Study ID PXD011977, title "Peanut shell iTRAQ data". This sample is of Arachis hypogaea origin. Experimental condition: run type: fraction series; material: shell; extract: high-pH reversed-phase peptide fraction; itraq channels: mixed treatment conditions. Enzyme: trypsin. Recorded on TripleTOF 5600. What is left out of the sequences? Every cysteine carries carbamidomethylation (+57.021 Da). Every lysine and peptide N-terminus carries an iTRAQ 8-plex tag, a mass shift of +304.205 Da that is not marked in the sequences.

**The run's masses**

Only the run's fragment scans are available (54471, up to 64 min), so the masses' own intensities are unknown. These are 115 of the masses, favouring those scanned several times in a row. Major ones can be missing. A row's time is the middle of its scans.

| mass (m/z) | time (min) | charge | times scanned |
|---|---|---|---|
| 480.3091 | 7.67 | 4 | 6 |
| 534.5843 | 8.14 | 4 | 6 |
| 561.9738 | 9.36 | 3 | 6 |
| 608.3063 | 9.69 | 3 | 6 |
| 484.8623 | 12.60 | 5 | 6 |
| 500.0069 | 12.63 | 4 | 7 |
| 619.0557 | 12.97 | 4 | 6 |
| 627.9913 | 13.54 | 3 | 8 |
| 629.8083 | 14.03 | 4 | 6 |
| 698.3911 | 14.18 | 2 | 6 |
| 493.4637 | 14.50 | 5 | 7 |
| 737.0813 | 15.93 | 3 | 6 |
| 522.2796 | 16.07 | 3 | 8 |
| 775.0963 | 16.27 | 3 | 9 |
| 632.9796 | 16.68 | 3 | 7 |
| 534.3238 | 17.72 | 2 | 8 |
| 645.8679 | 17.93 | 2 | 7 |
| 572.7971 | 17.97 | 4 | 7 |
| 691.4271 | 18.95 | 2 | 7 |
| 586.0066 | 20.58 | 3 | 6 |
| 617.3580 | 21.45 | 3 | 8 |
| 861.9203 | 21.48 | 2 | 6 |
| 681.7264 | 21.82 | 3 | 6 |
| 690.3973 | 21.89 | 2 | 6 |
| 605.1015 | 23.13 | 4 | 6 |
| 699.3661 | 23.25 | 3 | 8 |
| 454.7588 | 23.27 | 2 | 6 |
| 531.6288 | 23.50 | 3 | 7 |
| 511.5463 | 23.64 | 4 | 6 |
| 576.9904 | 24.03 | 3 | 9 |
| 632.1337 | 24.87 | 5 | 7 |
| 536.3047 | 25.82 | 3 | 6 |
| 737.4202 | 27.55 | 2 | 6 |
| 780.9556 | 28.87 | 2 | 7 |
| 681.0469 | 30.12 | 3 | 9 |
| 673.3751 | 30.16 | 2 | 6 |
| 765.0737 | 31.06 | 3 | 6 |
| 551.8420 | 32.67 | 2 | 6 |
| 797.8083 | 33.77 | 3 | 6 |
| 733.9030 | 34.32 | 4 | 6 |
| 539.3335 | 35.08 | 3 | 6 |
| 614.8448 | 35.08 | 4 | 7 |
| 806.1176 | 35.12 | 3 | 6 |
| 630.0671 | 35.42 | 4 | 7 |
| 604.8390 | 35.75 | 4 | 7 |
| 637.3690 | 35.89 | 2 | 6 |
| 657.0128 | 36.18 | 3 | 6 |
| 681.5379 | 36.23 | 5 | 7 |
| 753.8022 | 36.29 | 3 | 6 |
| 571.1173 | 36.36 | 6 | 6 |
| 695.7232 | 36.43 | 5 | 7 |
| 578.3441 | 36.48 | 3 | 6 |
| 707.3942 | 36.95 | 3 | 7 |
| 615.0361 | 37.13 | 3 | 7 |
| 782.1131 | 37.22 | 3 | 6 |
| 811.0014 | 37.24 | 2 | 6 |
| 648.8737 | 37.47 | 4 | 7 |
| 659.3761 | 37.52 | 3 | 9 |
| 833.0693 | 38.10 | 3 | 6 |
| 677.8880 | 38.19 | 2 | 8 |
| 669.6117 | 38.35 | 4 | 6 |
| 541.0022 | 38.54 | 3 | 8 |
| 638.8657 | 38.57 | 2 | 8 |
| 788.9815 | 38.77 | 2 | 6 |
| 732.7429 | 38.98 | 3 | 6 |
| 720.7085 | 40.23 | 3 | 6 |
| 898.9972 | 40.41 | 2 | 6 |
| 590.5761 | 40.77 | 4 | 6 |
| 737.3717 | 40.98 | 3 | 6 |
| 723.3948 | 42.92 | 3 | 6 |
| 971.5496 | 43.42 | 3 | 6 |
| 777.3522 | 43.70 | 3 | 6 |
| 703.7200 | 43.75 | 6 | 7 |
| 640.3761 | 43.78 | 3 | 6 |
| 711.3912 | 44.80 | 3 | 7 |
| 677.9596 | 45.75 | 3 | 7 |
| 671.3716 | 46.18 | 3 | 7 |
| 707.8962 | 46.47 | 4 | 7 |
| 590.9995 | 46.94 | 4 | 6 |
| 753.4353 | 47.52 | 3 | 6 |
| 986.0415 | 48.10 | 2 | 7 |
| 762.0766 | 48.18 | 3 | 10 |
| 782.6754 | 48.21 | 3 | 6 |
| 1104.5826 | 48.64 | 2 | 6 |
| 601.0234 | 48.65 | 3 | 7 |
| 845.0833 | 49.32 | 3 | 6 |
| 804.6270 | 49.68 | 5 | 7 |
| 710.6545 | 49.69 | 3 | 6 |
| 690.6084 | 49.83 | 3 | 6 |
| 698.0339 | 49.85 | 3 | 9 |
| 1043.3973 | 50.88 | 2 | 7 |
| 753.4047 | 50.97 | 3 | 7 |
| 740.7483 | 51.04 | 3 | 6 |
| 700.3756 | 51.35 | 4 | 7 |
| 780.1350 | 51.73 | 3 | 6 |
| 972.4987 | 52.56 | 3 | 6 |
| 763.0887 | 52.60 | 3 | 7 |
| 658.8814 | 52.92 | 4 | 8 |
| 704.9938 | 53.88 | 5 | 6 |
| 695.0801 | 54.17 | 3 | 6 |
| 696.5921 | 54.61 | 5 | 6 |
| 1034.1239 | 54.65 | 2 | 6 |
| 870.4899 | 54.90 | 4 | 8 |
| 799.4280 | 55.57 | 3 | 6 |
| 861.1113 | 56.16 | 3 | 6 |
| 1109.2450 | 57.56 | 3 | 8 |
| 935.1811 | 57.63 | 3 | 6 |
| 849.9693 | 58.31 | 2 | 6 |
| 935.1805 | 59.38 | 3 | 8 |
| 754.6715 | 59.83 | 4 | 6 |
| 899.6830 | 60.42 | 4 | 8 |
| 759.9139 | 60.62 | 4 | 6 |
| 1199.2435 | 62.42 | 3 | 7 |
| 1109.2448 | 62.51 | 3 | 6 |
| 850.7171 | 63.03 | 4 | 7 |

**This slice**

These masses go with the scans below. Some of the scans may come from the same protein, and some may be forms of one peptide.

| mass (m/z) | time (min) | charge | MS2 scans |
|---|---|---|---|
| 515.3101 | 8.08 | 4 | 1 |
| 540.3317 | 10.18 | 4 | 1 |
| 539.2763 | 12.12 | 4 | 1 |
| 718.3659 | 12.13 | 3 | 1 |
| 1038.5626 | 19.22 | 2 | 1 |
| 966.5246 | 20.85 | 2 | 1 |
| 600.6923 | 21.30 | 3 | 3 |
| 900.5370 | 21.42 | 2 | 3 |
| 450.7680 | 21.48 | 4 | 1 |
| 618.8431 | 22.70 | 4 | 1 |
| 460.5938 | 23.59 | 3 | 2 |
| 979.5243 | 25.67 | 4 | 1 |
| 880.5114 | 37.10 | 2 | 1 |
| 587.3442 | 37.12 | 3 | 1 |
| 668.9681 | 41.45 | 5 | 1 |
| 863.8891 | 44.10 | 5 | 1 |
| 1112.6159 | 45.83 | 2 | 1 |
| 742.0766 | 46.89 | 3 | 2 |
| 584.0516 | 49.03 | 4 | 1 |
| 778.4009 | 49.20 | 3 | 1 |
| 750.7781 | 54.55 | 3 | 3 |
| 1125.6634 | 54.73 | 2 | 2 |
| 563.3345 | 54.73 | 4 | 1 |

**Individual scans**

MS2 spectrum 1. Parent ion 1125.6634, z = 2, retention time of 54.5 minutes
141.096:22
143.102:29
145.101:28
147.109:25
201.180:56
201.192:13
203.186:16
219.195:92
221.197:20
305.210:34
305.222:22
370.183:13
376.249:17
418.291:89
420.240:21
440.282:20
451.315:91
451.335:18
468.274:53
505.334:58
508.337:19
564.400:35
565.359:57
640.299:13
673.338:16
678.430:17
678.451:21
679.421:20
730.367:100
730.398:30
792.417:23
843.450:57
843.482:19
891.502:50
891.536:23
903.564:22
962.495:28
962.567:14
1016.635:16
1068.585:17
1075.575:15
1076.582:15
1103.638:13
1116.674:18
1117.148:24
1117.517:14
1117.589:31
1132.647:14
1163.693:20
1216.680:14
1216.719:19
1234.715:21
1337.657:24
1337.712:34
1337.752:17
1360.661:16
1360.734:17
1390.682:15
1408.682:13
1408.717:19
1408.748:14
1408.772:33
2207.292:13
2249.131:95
Peptide candidates: {"LSPSTLLAELNEIGGK": "firm, 99%"}
Ions assigned:
418.29: b(1)
451.32: y(1)
505.33: b(2)
508.34: y(2)
565.36: y(3)
678.45: y(4)
903.56: b(6)
1016.64: b(7)
1116.67: precursor-H2O 2+
1117.15: precursor-NH3 2+
1216.68: y(9)-H2O
1216.72: b(9)
1234.72: y(9)

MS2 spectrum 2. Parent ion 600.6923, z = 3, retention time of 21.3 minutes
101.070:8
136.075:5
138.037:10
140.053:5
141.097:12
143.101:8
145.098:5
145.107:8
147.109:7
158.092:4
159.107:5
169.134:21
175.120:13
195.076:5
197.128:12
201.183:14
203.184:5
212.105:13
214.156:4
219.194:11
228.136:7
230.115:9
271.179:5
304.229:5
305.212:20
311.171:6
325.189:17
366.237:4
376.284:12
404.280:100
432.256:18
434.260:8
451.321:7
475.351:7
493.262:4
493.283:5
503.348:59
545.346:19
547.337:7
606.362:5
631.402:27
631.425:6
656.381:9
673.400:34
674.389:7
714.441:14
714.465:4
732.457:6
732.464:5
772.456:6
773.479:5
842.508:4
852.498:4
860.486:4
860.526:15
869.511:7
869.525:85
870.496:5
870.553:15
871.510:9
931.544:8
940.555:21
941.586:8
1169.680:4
Peptide candidates: {"VVQTQAPVQLGSLR": "firm, 99%"}
Ions assigned:
101.07: imm. Q
158.09: y(1)-NH3
169.13: PV-CO internal
175.12: y(1)
197.13: PV internal
212.11: QT-H2O internal
228.14: VQ internal
230.12: QT internal
271.18: y(2)-NH3
305.21: cleaved tag
325.19: PVQ internal
376.28: a(1)
404.28: b(1)
432.26: y(4)
475.35: a(2)
503.35: b(2)
545.35: y(5)
631.40: b(3)
656.38: y(6)-NH3
673.40: y(6)
714.44: b(4)-H2O
732.46: b(4)
772.46: y(7)
842.51: b(5)-H2O
852.50: y(8)-NH3
860.53: b(5)
869.53: y(8)
931.54: b(6)
940.56: y(9)
1169.68: y(11)

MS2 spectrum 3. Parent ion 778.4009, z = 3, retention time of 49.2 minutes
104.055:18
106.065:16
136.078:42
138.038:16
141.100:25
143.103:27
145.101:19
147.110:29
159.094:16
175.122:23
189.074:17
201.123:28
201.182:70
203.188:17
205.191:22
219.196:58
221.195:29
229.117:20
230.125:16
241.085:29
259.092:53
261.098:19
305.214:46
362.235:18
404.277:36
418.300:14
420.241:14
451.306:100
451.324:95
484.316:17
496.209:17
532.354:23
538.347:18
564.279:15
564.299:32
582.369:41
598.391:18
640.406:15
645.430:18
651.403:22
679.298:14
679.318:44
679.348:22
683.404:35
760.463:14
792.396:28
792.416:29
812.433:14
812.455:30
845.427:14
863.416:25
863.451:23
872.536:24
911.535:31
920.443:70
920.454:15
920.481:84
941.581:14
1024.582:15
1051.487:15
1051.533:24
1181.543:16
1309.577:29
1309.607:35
Peptide candidates: {"GSN[Deamidated]DIAGMEEIVETMK": "good, 95%"}
Ions assigned:
104.06: imm. M
305.21: cleaved tag
362.24: b(1)
451.32: y(1)
564.30: b(3)
582.37: y(2)
679.32: b(4)
683.40: y(3)
792.40: b(5)
812.46: y(4)
845.43: b(6)-H2O
863.45: b(6)
911.54: y(5)
920.45: b(7)
1024.58: y(6)
1051.49: b(8)
1309.58: b(10)

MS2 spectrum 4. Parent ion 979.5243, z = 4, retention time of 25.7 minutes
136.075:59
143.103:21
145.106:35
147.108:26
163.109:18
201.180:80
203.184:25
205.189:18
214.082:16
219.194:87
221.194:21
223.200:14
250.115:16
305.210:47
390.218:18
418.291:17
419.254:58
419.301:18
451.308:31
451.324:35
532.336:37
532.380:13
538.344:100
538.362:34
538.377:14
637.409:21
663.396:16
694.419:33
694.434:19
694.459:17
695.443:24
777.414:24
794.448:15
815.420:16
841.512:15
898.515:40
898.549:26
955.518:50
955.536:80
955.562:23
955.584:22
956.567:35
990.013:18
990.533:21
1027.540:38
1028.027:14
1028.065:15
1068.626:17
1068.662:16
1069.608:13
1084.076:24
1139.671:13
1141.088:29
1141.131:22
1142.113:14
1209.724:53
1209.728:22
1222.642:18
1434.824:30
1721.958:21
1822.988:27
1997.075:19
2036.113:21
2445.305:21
Peptide candidates: {"NLMNKPQGTETSSGLNYTSGSAIGGFGVSK": "firm, 99%"}
Ions assigned:
136.08: imm. Y
305.21: cleaved tag
419.25: b(1)
451.32: y(1)
532.34: b(2)
538.34: y(2)
637.41: y(3)
694.43: y(4)
777.41: b(4)
841.51: y(5)
898.52: y(6)
955.52: b(12) 2+
955.56: y(7)
990.01: b(13)-H2O 2+
990.53: b(13)-NH3 2+
1027.54: b(14) 2+
1068.63: y(8)
1084.08: b(15) 2+
1139.67: y(9)
1141.09: b(16) 2+
1209.72: b(5)
1222.64: b(17) 2+
1434.82: b(7)
1721.96: b(10)
1822.99: b(11)
1997.08: b(13)

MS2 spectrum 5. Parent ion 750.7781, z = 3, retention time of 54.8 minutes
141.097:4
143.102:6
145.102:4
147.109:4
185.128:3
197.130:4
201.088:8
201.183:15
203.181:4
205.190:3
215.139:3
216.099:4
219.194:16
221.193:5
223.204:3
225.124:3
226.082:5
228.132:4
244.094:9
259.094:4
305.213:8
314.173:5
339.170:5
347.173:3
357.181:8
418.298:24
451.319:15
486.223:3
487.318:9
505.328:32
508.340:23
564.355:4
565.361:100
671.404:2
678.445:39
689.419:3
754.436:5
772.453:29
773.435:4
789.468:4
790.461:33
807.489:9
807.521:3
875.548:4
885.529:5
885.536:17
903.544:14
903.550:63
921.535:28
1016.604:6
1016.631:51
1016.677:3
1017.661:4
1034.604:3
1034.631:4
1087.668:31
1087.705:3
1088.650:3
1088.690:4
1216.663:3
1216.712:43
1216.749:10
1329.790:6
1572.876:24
The same neutral mass as scan 1, at another charge and at about the same time. Recurring here: that scan's b(2), b(6), b(7), b(9), y(1), y(2), y(3) and y(4).
Peptide candidates: {"LSPSTLLAELNEIGGK": "firm, 99%"}
Ions assigned:
185.13: LA internal
197.13: TL-H2O internal
201.09: AE internal
215.14: TL internal
216.10: NE-CO internal
226.08: NE-H2O internal
228.13: LN internal
244.09: NE internal
305.21: cleaved tag
314.17: LAE internal
418.30: b(1)
451.32: y(1)
487.32: b(2)-H2O
505.33: b(2)
508.34: y(2)
565.36: y(3)
671.40: b(4)-H2O
678.45: y(4)
689.42: b(4)
772.45: b(5)-H2O
789.47: y(5)-H2O
790.46: b(5)
807.49: y(5)
875.55: a(6)
885.54: b(6)-H2O
903.54: b(6)
921.54: y(6)
1016.60: y(7)-H2O
1016.63: b(7)
1034.60: y(7)
1087.67: b(8)
1216.71: b(9)
1329.79: b(10)
1572.88: b(12)

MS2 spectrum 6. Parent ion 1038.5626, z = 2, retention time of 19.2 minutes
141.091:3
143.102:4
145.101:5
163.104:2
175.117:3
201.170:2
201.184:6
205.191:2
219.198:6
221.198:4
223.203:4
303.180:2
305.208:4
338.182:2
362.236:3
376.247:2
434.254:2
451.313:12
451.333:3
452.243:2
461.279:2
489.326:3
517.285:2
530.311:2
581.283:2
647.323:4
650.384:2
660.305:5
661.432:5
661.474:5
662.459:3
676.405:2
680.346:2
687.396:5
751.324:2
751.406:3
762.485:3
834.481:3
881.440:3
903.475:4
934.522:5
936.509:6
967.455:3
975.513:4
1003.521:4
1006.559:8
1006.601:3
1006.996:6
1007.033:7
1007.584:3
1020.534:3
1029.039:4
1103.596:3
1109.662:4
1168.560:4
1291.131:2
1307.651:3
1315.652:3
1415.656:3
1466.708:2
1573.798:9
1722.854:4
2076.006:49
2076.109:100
Peptide candidates: {"M[Oxidation]EVATDEAFTPIK": "good, 90%"}
Ions assigned:
305.21: cleaved tag
451.31: y(1)
452.24: b(1)
517.29: b(2)-CH4SO
581.28: b(2)
680.35: b(3)
751.41: b(4)
762.49: y(4)
967.46: b(6)
1109.66: y(7)
1415.66: b(10)

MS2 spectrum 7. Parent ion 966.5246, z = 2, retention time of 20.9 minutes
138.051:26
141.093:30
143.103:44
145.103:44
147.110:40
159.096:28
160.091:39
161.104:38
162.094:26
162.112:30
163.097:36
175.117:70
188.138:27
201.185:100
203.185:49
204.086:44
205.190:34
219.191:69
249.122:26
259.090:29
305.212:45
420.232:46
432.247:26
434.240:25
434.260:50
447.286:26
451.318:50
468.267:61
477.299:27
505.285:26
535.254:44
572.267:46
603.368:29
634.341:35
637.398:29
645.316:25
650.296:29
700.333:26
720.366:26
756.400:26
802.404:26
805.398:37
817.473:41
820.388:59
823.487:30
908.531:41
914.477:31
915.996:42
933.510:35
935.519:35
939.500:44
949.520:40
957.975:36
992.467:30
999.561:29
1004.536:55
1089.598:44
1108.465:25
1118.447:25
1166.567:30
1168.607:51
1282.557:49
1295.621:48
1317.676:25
Peptide candidates: {"EAEEGIAYQWK": "firm, 99%"}
Ions assigned:
305.21: cleaved tag
434.26: b(1)
451.32: y(1)
477.30: a(2)
505.29: b(2)
634.34: b(3)
637.40: y(2)
802.40: b(5)-H2O
820.39: b(5)
999.56: y(5)
1004.54: b(7)
1295.62: b(9)

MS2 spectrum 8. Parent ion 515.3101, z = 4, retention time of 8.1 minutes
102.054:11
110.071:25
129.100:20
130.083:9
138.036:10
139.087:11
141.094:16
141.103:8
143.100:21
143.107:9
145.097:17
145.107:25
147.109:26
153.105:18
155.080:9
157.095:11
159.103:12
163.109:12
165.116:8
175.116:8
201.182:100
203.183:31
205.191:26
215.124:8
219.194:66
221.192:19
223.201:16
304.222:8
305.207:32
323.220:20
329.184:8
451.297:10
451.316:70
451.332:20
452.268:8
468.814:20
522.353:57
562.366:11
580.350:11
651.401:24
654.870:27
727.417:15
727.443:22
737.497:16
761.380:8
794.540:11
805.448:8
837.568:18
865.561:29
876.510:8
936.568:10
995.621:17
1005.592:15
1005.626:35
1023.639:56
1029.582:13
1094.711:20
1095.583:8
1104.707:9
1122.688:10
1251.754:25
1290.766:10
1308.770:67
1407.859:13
Peptide candidates: {"KGAASVEGVEAK": "firm, 99%"}
Ions assigned:
102.05: imm. E
329.18: AASV internal
451.32: y(1)
468.81: b(4) 2+
522.35: y(2)
651.40: y(3)
794.54: b(2)
837.57: a(3)
865.56: b(3)
1005.63: b(5)-H2O
1023.64: b(5)
1094.71: a(6)
1104.71: b(6)-H2O
1122.69: b(6)
1251.75: b(7)
1290.77: b(8)-H2O
1308.77: b(8)
1407.86: b(9)

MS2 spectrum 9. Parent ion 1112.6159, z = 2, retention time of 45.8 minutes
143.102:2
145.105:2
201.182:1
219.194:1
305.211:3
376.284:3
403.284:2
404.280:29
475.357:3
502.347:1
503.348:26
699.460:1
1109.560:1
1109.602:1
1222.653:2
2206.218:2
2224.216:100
Peptide candidates: {"VVPVSSELGSFLGASEVSR": "good, 90%"}
Ions assigned:
305.21: cleaved tag
376.28: a(1)
404.28: b(1)
475.36: a(2)
503.35: b(2)
699.46: b(4)
1109.56: y(11)
1222.65: y(12)
2224.22: precursor

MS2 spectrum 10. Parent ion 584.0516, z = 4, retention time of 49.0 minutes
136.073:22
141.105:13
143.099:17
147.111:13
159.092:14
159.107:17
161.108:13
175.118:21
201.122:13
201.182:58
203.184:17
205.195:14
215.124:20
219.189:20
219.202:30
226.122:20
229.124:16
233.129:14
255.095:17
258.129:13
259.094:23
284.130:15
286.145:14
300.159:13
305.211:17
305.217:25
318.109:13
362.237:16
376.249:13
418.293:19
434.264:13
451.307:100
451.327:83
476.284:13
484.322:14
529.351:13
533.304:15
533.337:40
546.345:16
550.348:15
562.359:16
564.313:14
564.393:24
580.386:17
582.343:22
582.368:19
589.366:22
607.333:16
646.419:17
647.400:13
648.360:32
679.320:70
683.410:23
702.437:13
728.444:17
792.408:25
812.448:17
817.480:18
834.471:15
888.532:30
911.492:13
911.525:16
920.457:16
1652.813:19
The same neutral mass as scan 3, at another charge and at about the same time. Shared peaks include scan 3's b(4), b(5), b(7), y(1), y(2), y(3), y(4) and y(5).
Peptide candidates: {"GSN[Deamidated]DIAGMEEIVETMK": "good, 85%"}
Ions assigned:
305.22: cleaved tag
362.24: b(1)
451.33: y(1)
582.37: y(2)
679.32: b(4)
683.41: y(3)
792.41: b(5)
812.45: y(4)
911.53: y(5)
920.46: b(7)

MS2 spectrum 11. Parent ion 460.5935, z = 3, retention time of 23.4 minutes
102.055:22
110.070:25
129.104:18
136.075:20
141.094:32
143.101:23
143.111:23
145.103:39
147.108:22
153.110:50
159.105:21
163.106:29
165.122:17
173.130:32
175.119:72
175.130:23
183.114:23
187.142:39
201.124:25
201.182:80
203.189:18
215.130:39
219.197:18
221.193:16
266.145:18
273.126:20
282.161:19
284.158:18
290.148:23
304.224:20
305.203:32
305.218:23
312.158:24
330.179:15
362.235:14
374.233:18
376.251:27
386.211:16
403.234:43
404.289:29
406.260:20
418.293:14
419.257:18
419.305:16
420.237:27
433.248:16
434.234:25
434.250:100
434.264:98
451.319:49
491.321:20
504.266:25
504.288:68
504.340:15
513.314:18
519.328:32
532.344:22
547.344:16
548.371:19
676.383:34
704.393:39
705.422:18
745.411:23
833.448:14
Peptide candidates: {"ELESLTLDR": "firm, 99%"}
Ions assigned:
102.06: imm. E
175.12: y(1)
273.13: y(2)-NH3
290.15: y(2)
386.21: y(3)-NH3
403.23: y(3)
406.26: a(1)
434.25: b(1)
504.29: y(4)
547.34: b(2)
676.38: b(3)
704.39: y(6)
745.41: b(4)-H2O
833.45: y(7)

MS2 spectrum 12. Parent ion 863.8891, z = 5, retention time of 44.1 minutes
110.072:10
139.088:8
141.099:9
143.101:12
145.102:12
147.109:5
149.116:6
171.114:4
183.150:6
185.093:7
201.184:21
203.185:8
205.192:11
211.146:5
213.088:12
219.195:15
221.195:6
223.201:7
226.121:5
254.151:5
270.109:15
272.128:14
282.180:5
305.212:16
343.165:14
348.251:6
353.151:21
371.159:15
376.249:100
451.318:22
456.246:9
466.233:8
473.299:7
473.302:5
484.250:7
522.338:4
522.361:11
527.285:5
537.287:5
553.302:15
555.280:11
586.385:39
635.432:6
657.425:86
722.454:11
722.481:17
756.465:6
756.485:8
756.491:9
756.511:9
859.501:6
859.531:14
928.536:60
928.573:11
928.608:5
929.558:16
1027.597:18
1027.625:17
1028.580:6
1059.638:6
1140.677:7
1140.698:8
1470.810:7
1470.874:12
Peptide candidates: {"APIAVGDVIPDGTLAFLDNDNKPQSVSIHSLAK": "good, 90%"}
Ions assigned:
110.07: imm. H
171.11: AV internal
185.09: PD-CO internal
213.09: PD internal
226.12: PQ internal
270.11: PDG internal
282.18: PIA internal
305.21: cleaved tag
348.25: a(1)
371.16: PDGT internal
376.25: b(1)
451.32: y(1)
473.30: b(2)
522.36: y(2)
555.28: PDGTLA internal
586.39: b(3)
635.43: y(3)
657.43: b(4)
722.48: y(4)
756.49: b(5)
859.53: y(5)
928.54: b(7)
1027.60: b(8)
1059.64: y(7)
1140.70: b(9)
1470.87: y(11)

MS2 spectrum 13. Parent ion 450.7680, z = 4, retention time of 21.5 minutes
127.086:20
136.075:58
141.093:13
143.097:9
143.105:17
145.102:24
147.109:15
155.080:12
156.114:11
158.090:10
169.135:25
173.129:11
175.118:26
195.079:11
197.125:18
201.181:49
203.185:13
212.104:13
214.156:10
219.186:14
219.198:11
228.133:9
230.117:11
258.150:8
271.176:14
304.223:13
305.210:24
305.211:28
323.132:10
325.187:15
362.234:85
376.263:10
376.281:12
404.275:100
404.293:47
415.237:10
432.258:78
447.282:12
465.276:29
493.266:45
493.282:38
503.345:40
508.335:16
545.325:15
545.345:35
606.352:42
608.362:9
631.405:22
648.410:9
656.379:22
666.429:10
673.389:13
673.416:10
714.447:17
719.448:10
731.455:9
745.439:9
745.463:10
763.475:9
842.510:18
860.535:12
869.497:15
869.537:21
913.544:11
The same neutral mass as scan 2, in a different charge state and at about the same time. The peaks in common include scan 2's b(1), b(2), b(3), y(1), y(4), y(5), y(6) and y(8).
Peptide candidates: {"VVQTQAPVQLGSLR": "firm, 99%"}
Ions assigned:
158.09: y(1)-NH3
175.12: y(1)
271.18: y(2)-NH3
305.21: cleaved tag
325.19: PVQ internal
376.28: a(1)
404.28: b(1)
415.24: y(4)-NH3
432.26: y(4)
503.35: b(2)
545.35: y(5)
631.41: b(3)
656.38: y(6)-NH3
673.39: y(6)
714.45: b(4)-H2O
842.51: b(5)-H2O
869.54: y(8)
913.54: b(6)-H2O

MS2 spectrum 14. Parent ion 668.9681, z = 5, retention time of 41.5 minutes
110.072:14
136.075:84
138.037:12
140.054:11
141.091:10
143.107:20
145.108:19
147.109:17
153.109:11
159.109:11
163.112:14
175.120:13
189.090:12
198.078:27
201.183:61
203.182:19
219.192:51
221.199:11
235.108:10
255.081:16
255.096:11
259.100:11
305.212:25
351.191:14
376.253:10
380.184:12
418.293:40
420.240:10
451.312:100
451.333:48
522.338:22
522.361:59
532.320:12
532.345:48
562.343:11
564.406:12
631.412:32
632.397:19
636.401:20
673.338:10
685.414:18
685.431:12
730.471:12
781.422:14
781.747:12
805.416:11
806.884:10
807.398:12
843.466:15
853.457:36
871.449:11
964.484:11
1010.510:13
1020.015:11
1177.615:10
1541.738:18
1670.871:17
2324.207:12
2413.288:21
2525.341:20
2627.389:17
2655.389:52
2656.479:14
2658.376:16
Peptide candidates: {"LNVVAPWREWDITGREDAIEYAK isolated at M+1": "good, 90%"}
Ions assigned:
136.08: imm. Y
305.21: cleaved tag
418.29: b(1)
451.31: y(1)
522.36: y(2)
532.35: b(2)
631.41: b(3)
685.41: y(3)
730.47: b(4)
781.42: b(17) 3+
1670.87: b(11)
2324.21: b(17)-H2O
2413.29: b(18)
2627.39: a(20)
2655.39: b(20)

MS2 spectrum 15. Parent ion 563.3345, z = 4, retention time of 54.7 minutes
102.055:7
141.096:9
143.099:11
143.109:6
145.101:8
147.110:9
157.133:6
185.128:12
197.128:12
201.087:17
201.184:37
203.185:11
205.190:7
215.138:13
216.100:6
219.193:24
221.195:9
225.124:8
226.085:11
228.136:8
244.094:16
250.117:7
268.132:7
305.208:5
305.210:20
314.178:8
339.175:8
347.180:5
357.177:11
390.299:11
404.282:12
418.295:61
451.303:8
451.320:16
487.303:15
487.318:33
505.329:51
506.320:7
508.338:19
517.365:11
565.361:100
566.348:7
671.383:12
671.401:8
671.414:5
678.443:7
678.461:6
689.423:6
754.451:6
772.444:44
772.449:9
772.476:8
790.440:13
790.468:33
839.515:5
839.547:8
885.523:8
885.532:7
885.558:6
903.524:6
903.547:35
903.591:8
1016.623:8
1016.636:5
The same neutral mass as scan 1, at another charge and at about the same time. Shared peaks include scan 1's b(1), b(2), b(6), b(7), y(1), y(2), y(3) and y(4).
Peptide candidates: {"LSPSTLLAELNEIGGK": "firm, 99%"}
Ions assigned:
102.06: imm. E
157.13: LA-CO internal
185.13: LA internal
197.13: TL-H2O internal
201.09: AE internal
215.14: TL internal
216.10: NE-CO internal
226.09: NE-H2O internal
228.14: LN internal
244.09: NE internal
357.18: ELN internal
390.30: a(1)
418.30: b(1)
451.32: y(1)
487.32: b(2)-H2O
505.33: b(2)
508.34: y(2)
565.36: y(3)
671.40: b(4)-H2O
678.44: y(4)
689.42: b(4)
772.45: b(5)-H2O
790.47: b(5)
885.53: b(6)-H2O
903.52: y(6)-H2O
903.55: b(6)
1016.62: y(7)-H2O
1016.64: b(7)

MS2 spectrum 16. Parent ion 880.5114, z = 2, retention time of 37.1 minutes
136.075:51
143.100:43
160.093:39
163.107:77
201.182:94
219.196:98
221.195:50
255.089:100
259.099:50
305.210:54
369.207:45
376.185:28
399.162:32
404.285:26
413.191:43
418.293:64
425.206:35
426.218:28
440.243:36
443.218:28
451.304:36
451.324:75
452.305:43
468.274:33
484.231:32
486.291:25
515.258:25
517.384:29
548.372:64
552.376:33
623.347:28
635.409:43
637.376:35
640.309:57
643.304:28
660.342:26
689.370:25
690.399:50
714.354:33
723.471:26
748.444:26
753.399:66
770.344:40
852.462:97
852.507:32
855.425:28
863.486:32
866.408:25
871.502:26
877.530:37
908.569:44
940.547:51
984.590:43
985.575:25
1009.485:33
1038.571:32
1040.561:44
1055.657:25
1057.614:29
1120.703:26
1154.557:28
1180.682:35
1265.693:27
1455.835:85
Peptide candidates: {"YGDLVWGLTK": "firm, 99%"}
Ions assigned:
136.08: imm. Y
451.32: y(1)
468.27: b(1)
552.38: y(2)
753.40: b(4)
852.46: b(5)
871.50: precursor-H2O 2+
908.57: y(5)
1038.57: b(6)
1120.70: y(7)

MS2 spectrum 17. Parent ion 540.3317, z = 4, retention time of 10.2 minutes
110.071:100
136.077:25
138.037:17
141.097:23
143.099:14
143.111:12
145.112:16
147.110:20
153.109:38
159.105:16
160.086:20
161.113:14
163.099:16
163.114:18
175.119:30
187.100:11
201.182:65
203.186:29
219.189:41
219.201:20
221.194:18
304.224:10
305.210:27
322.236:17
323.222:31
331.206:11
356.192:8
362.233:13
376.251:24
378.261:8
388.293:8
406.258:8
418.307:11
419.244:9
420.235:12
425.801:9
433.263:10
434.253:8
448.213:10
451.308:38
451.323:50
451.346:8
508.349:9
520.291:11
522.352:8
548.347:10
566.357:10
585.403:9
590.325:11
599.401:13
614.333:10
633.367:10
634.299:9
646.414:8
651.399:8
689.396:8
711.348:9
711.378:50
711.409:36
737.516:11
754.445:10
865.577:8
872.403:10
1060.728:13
Peptide candidates: {"KIPIHHIPGPEGVR": "firm, 99%"}
Ions assigned:
110.07: imm. H
175.12: y(1)
305.21: cleaved tag
331.21: y(3)
356.19: y(7) 2+
425.80: b(2) 2+
522.35: b(4)-NH3 2+
599.40: b(5) 2+
614.33: y(6)
711.38: y(7)
711.41: y(13) 2+
737.52: b(1)
1060.73: b(4)

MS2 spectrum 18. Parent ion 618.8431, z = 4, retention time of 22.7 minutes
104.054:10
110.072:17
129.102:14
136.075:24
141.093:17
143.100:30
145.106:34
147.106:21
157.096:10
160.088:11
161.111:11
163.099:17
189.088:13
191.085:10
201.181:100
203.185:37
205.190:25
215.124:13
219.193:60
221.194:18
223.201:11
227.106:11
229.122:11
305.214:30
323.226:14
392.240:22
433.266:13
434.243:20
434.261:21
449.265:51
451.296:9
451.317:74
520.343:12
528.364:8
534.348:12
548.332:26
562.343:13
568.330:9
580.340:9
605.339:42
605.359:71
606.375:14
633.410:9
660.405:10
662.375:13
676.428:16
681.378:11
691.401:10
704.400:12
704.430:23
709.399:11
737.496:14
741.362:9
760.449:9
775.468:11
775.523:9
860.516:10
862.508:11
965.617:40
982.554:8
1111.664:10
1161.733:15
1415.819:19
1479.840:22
Peptide candidates: {"SGVGVASMGVMRPELVM[Oxidation]K": "good, 85%", "SGVGVASMGVM[Oxidation]RPELVMK": "speculative, 10%"}
Ions assigned for the leading candidate:
104.05: imm. M
305.21: cleaved tag
392.24: b(1)
449.27: b(2)
451.32: y(1)
520.34: a(3)
548.33: b(3)
605.36: b(4)
662.38: y(8) 2+
676.43: a(5)
704.43: b(5)
775.47: b(6)
862.51: b(7)
1479.84: y(10)

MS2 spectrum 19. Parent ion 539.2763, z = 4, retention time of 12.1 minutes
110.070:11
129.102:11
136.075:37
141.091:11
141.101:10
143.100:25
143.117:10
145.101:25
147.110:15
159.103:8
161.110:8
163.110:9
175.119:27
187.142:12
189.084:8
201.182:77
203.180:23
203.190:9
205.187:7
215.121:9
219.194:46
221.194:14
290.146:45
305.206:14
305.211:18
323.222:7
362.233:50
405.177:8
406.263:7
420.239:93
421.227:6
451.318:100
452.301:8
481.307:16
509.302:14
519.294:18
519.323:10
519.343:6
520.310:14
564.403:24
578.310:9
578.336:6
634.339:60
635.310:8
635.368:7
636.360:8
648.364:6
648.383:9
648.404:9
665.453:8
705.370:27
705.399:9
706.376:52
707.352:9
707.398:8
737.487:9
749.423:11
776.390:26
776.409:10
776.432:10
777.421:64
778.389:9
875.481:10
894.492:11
Peptide candidates: {"GFSSEGYIDGKN[Deamidated]DR": "speculative, 30%"}
Ions assigned:
136.08: imm. Y
175.12: y(1)
290.15: y(2)
305.21: cleaved tag
362.23: b(1)
405.18: y(3)
481.31: a(2)
509.30: b(2)
634.34: y(8)-H2O 2+
875.48: b(11) 2+
894.49: y(5)

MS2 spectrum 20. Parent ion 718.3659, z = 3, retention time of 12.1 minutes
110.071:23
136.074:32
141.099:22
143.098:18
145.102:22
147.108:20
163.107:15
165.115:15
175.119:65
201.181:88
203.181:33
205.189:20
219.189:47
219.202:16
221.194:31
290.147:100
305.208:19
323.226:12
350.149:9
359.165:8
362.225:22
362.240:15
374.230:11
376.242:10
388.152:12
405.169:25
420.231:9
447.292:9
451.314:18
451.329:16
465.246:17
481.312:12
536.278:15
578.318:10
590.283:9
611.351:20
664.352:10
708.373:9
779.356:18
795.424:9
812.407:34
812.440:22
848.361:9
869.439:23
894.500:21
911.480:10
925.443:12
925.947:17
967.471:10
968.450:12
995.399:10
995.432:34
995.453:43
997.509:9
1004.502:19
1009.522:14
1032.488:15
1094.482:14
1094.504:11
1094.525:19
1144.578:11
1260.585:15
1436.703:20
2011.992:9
Peptide candidates: {"CAQDSEVFVSNCK isolated at M+1": "good, 85%", "GFSSEGYIDGKNDR": "speculative, 10%"}
Ions assigned for the leading candidate:
451.31: y(1)
465.25: b(1)
536.28: b(2)
611.35: y(2)
708.37: y(3)-NH3
779.36: b(4)
812.44: y(4)
911.48: y(5)
995.43: b(6)
1094.50: b(7)

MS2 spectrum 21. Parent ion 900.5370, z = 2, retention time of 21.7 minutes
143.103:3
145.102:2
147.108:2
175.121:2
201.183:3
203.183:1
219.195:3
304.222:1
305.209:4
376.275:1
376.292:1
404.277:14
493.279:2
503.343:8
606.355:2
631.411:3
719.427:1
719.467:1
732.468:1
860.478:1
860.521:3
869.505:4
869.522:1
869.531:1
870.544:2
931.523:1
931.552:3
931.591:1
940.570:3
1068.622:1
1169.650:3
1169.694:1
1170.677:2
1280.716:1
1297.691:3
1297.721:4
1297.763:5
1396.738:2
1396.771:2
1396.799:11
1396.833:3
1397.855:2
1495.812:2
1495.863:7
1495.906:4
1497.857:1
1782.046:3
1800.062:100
Same neutral mass as scan 2, in a different charge state and at about the same time. Recurring here: scan 2's b(2), b(3), b(4), b(5), b(6), y(1), y(8) and y(9).
Peptide candidates: {"VVQTQAPVQLGSLR": "firm, 99%"}
Ions assigned:
175.12: y(1)
376.29: a(1)
404.28: b(1)
503.34: b(2)
631.41: b(3)
732.47: b(4)
860.52: b(5)
869.52: y(8)
931.55: b(6)
940.57: y(9)
1068.62: y(10)
1169.65: y(11)
1280.72: y(12)-NH3
1297.72: y(12)
1396.80: y(13)
1495.86: b(12)-NH3
1800.06: precursor

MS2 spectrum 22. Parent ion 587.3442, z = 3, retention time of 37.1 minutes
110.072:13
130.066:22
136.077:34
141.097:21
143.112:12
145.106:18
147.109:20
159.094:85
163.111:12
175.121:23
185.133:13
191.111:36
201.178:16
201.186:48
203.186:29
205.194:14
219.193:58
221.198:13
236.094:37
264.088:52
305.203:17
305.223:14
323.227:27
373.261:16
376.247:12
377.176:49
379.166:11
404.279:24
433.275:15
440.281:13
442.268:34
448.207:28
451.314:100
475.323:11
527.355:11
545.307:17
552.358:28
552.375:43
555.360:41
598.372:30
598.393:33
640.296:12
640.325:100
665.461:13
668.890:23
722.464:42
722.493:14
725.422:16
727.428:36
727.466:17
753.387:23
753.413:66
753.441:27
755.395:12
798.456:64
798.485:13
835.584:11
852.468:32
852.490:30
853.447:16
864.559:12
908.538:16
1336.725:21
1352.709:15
Same neutral mass as scan 16, at another charge and at about the same time. Shared peaks include that scan's b(4), b(5) and y(1).
Peptide candidates: {"YGDLVWGLTK": "firm, 99%"}
Ions assigned:
136.08: imm. Y
159.09: imm. W
440.28: a(1)
451.31: y(1)
552.36: y(2)
640.33: b(3)
665.46: y(3)
722.46: y(4)
753.41: b(4)
852.47: b(5)
908.54: y(5)

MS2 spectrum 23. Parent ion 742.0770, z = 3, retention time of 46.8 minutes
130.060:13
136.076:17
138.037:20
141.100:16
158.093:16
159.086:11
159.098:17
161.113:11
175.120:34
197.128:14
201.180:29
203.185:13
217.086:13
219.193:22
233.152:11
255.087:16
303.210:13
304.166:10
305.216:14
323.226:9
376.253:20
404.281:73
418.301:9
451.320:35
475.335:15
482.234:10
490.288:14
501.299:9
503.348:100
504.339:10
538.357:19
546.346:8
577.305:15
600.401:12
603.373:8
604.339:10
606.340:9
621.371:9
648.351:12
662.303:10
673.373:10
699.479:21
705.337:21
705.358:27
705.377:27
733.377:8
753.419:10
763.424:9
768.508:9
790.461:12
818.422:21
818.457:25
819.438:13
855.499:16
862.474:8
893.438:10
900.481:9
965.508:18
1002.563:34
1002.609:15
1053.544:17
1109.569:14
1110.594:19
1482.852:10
The same neutral mass as scan 9, in a different charge state. The peaks in common include that scan's b(1), b(2) and y(11).
Peptide candidates: {"VVPVSSELGSFLGASEVSR": "firm, 99%"}
Ions assigned:
158.09: y(1)-NH3
175.12: y(1)
305.22: cleaved tag
404.28: b(1)
503.35: b(2)
577.31: y(5)
600.40: b(3)
699.48: b(4)
705.36: y(7)
818.42: y(8)
965.51: y(9)
1002.56: b(7)
1109.57: y(11)

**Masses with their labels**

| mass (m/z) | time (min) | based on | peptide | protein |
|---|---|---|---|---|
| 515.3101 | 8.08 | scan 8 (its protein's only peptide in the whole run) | KGAASVEGVEAK | NAD(P)H dehydrogenase (quinone) (A0A445DRP4) (rests on one peptide) |
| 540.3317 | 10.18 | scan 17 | KIPIHHIPGPEGVR | NAD-dependent epimerase/dehydratase domain-containing protein (A0A445CNY6) |
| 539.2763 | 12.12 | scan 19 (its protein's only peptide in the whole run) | GFSSEGYIDGKN[Deamidated]DR (only a guess) | 3-oxoacyl-[acyl-carrier-protein] synthase I, chloroplastic (A0A445DMI3), if the peptide is right (rests on one peptide) |
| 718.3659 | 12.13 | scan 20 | CAQDSEVFVSNCK isolated at M+1 | - |
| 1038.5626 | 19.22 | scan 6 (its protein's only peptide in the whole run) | M[Oxidation]EVATDEAFTPIK | inorganic diphosphatase (A0A445BAT5) (rests on one peptide) |
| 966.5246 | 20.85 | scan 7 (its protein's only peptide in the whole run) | EAEEGIAYQWK | PI-PLC X domain-containing protein (A0A445ETH0) (rests on one peptide) |
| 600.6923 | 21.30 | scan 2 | VVQTQAPVQLGSLR | NAD-dependent epimerase/dehydratase domain-containing protein (A0A445CNY6) |
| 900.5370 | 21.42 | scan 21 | VVQTQAPVQLGSLR | NAD-dependent epimerase/dehydratase domain-containing protein (A0A445CNY6) |
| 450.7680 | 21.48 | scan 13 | VVQTQAPVQLGSLR | NAD-dependent epimerase/dehydratase domain-containing protein (A0A445CNY6) |
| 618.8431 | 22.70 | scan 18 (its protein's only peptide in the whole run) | SGVGVASMGVMRPELVM[Oxidation]K (site uncertain) | V-type proton ATPase proteolipid subunit (A0A444Z9B4) (rests on one peptide) |
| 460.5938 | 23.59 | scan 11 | ELESLTLDR | argininosuccinate synthase (A0A444ZK96) |
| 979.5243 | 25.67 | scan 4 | NLMNKPQGTETSSGLNYTSGSAIGGFGVSK | 2-alkenal reductase (NADP(+)-dependent) (A0A444XES3) |
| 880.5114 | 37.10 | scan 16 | YGDLVWGLTK | 2-alkenal reductase (NADP(+)-dependent) (A0A444XES3) |
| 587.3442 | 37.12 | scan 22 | YGDLVWGLTK | 2-alkenal reductase (NADP(+)-dependent) (A0A444XES3) |
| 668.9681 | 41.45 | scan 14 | LNVVAPWREWDITGREDAIEYAK isolated at M+1 | argininosuccinate synthase (A0A444ZK96) |
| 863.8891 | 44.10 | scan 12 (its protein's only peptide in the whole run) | APIAVGDVIPDGTLAFLDNDNKPQSVSIHSLAK | Glutaredoxin-dependent peroxiredoxin (Q06H32) (rests on one peptide) |
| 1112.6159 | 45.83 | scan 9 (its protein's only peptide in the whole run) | VVPVSSELGSFLGASEVSR | DM2 domain-containing protein (A0A444WV91) (rests on one peptide) |
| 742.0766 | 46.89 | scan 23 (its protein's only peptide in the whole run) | VVPVSSELGSFLGASEVSR | DM2 domain-containing protein (A0A444WV91) (rests on one peptide) |
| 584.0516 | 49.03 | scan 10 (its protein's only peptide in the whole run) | GSN[Deamidated]DIAGMEEIVETMK | Pentacotripeptide-repeat region of PRORP domain-containing protein (A0A445EDI2) (rests on one peptide) |
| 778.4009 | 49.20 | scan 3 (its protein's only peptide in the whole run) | GSN[Deamidated]DIAGMEEIVETMK | Pentacotripeptide-repeat region of PRORP domain-containing protein (A0A445EDI2) (rests on one peptide) |
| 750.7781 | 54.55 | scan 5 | LSPSTLLAELNEIGGK | argininosuccinate synthase (A0A444ZK96) |
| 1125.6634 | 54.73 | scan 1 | LSPSTLLAELNEIGGK | argininosuccinate synthase (A0A444ZK96) |
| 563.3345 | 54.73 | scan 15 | LSPSTLLAELNEIGGK | argininosuccinate synthase (A0A444ZK96) |

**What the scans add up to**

- Scans 1, 5, 11, 14 and 15: 3 peptides of argininosuccinate synthase (Ahy_B04g071220, A0A444ZK96). These scans cover residues 225-247, 322-337 and 373-381 of its 486 residues.
- Scans 2, 13, 17 and 21: 2 peptides of NAD-dependent epimerase/dehydratase domain-containing protein (Ahy_A06g027525, A0A445CNY6). These scans cover residues 290-303 and 357-370 of its 376 residues.
- Scans 4, 16 and 22: 2 peptides of 2-alkenal reductase (NADP(+)-dependent) (Ahy_B09g095472, A0A444XES3). These scans cover residues 58-87 and 98-107 of its 347 residues.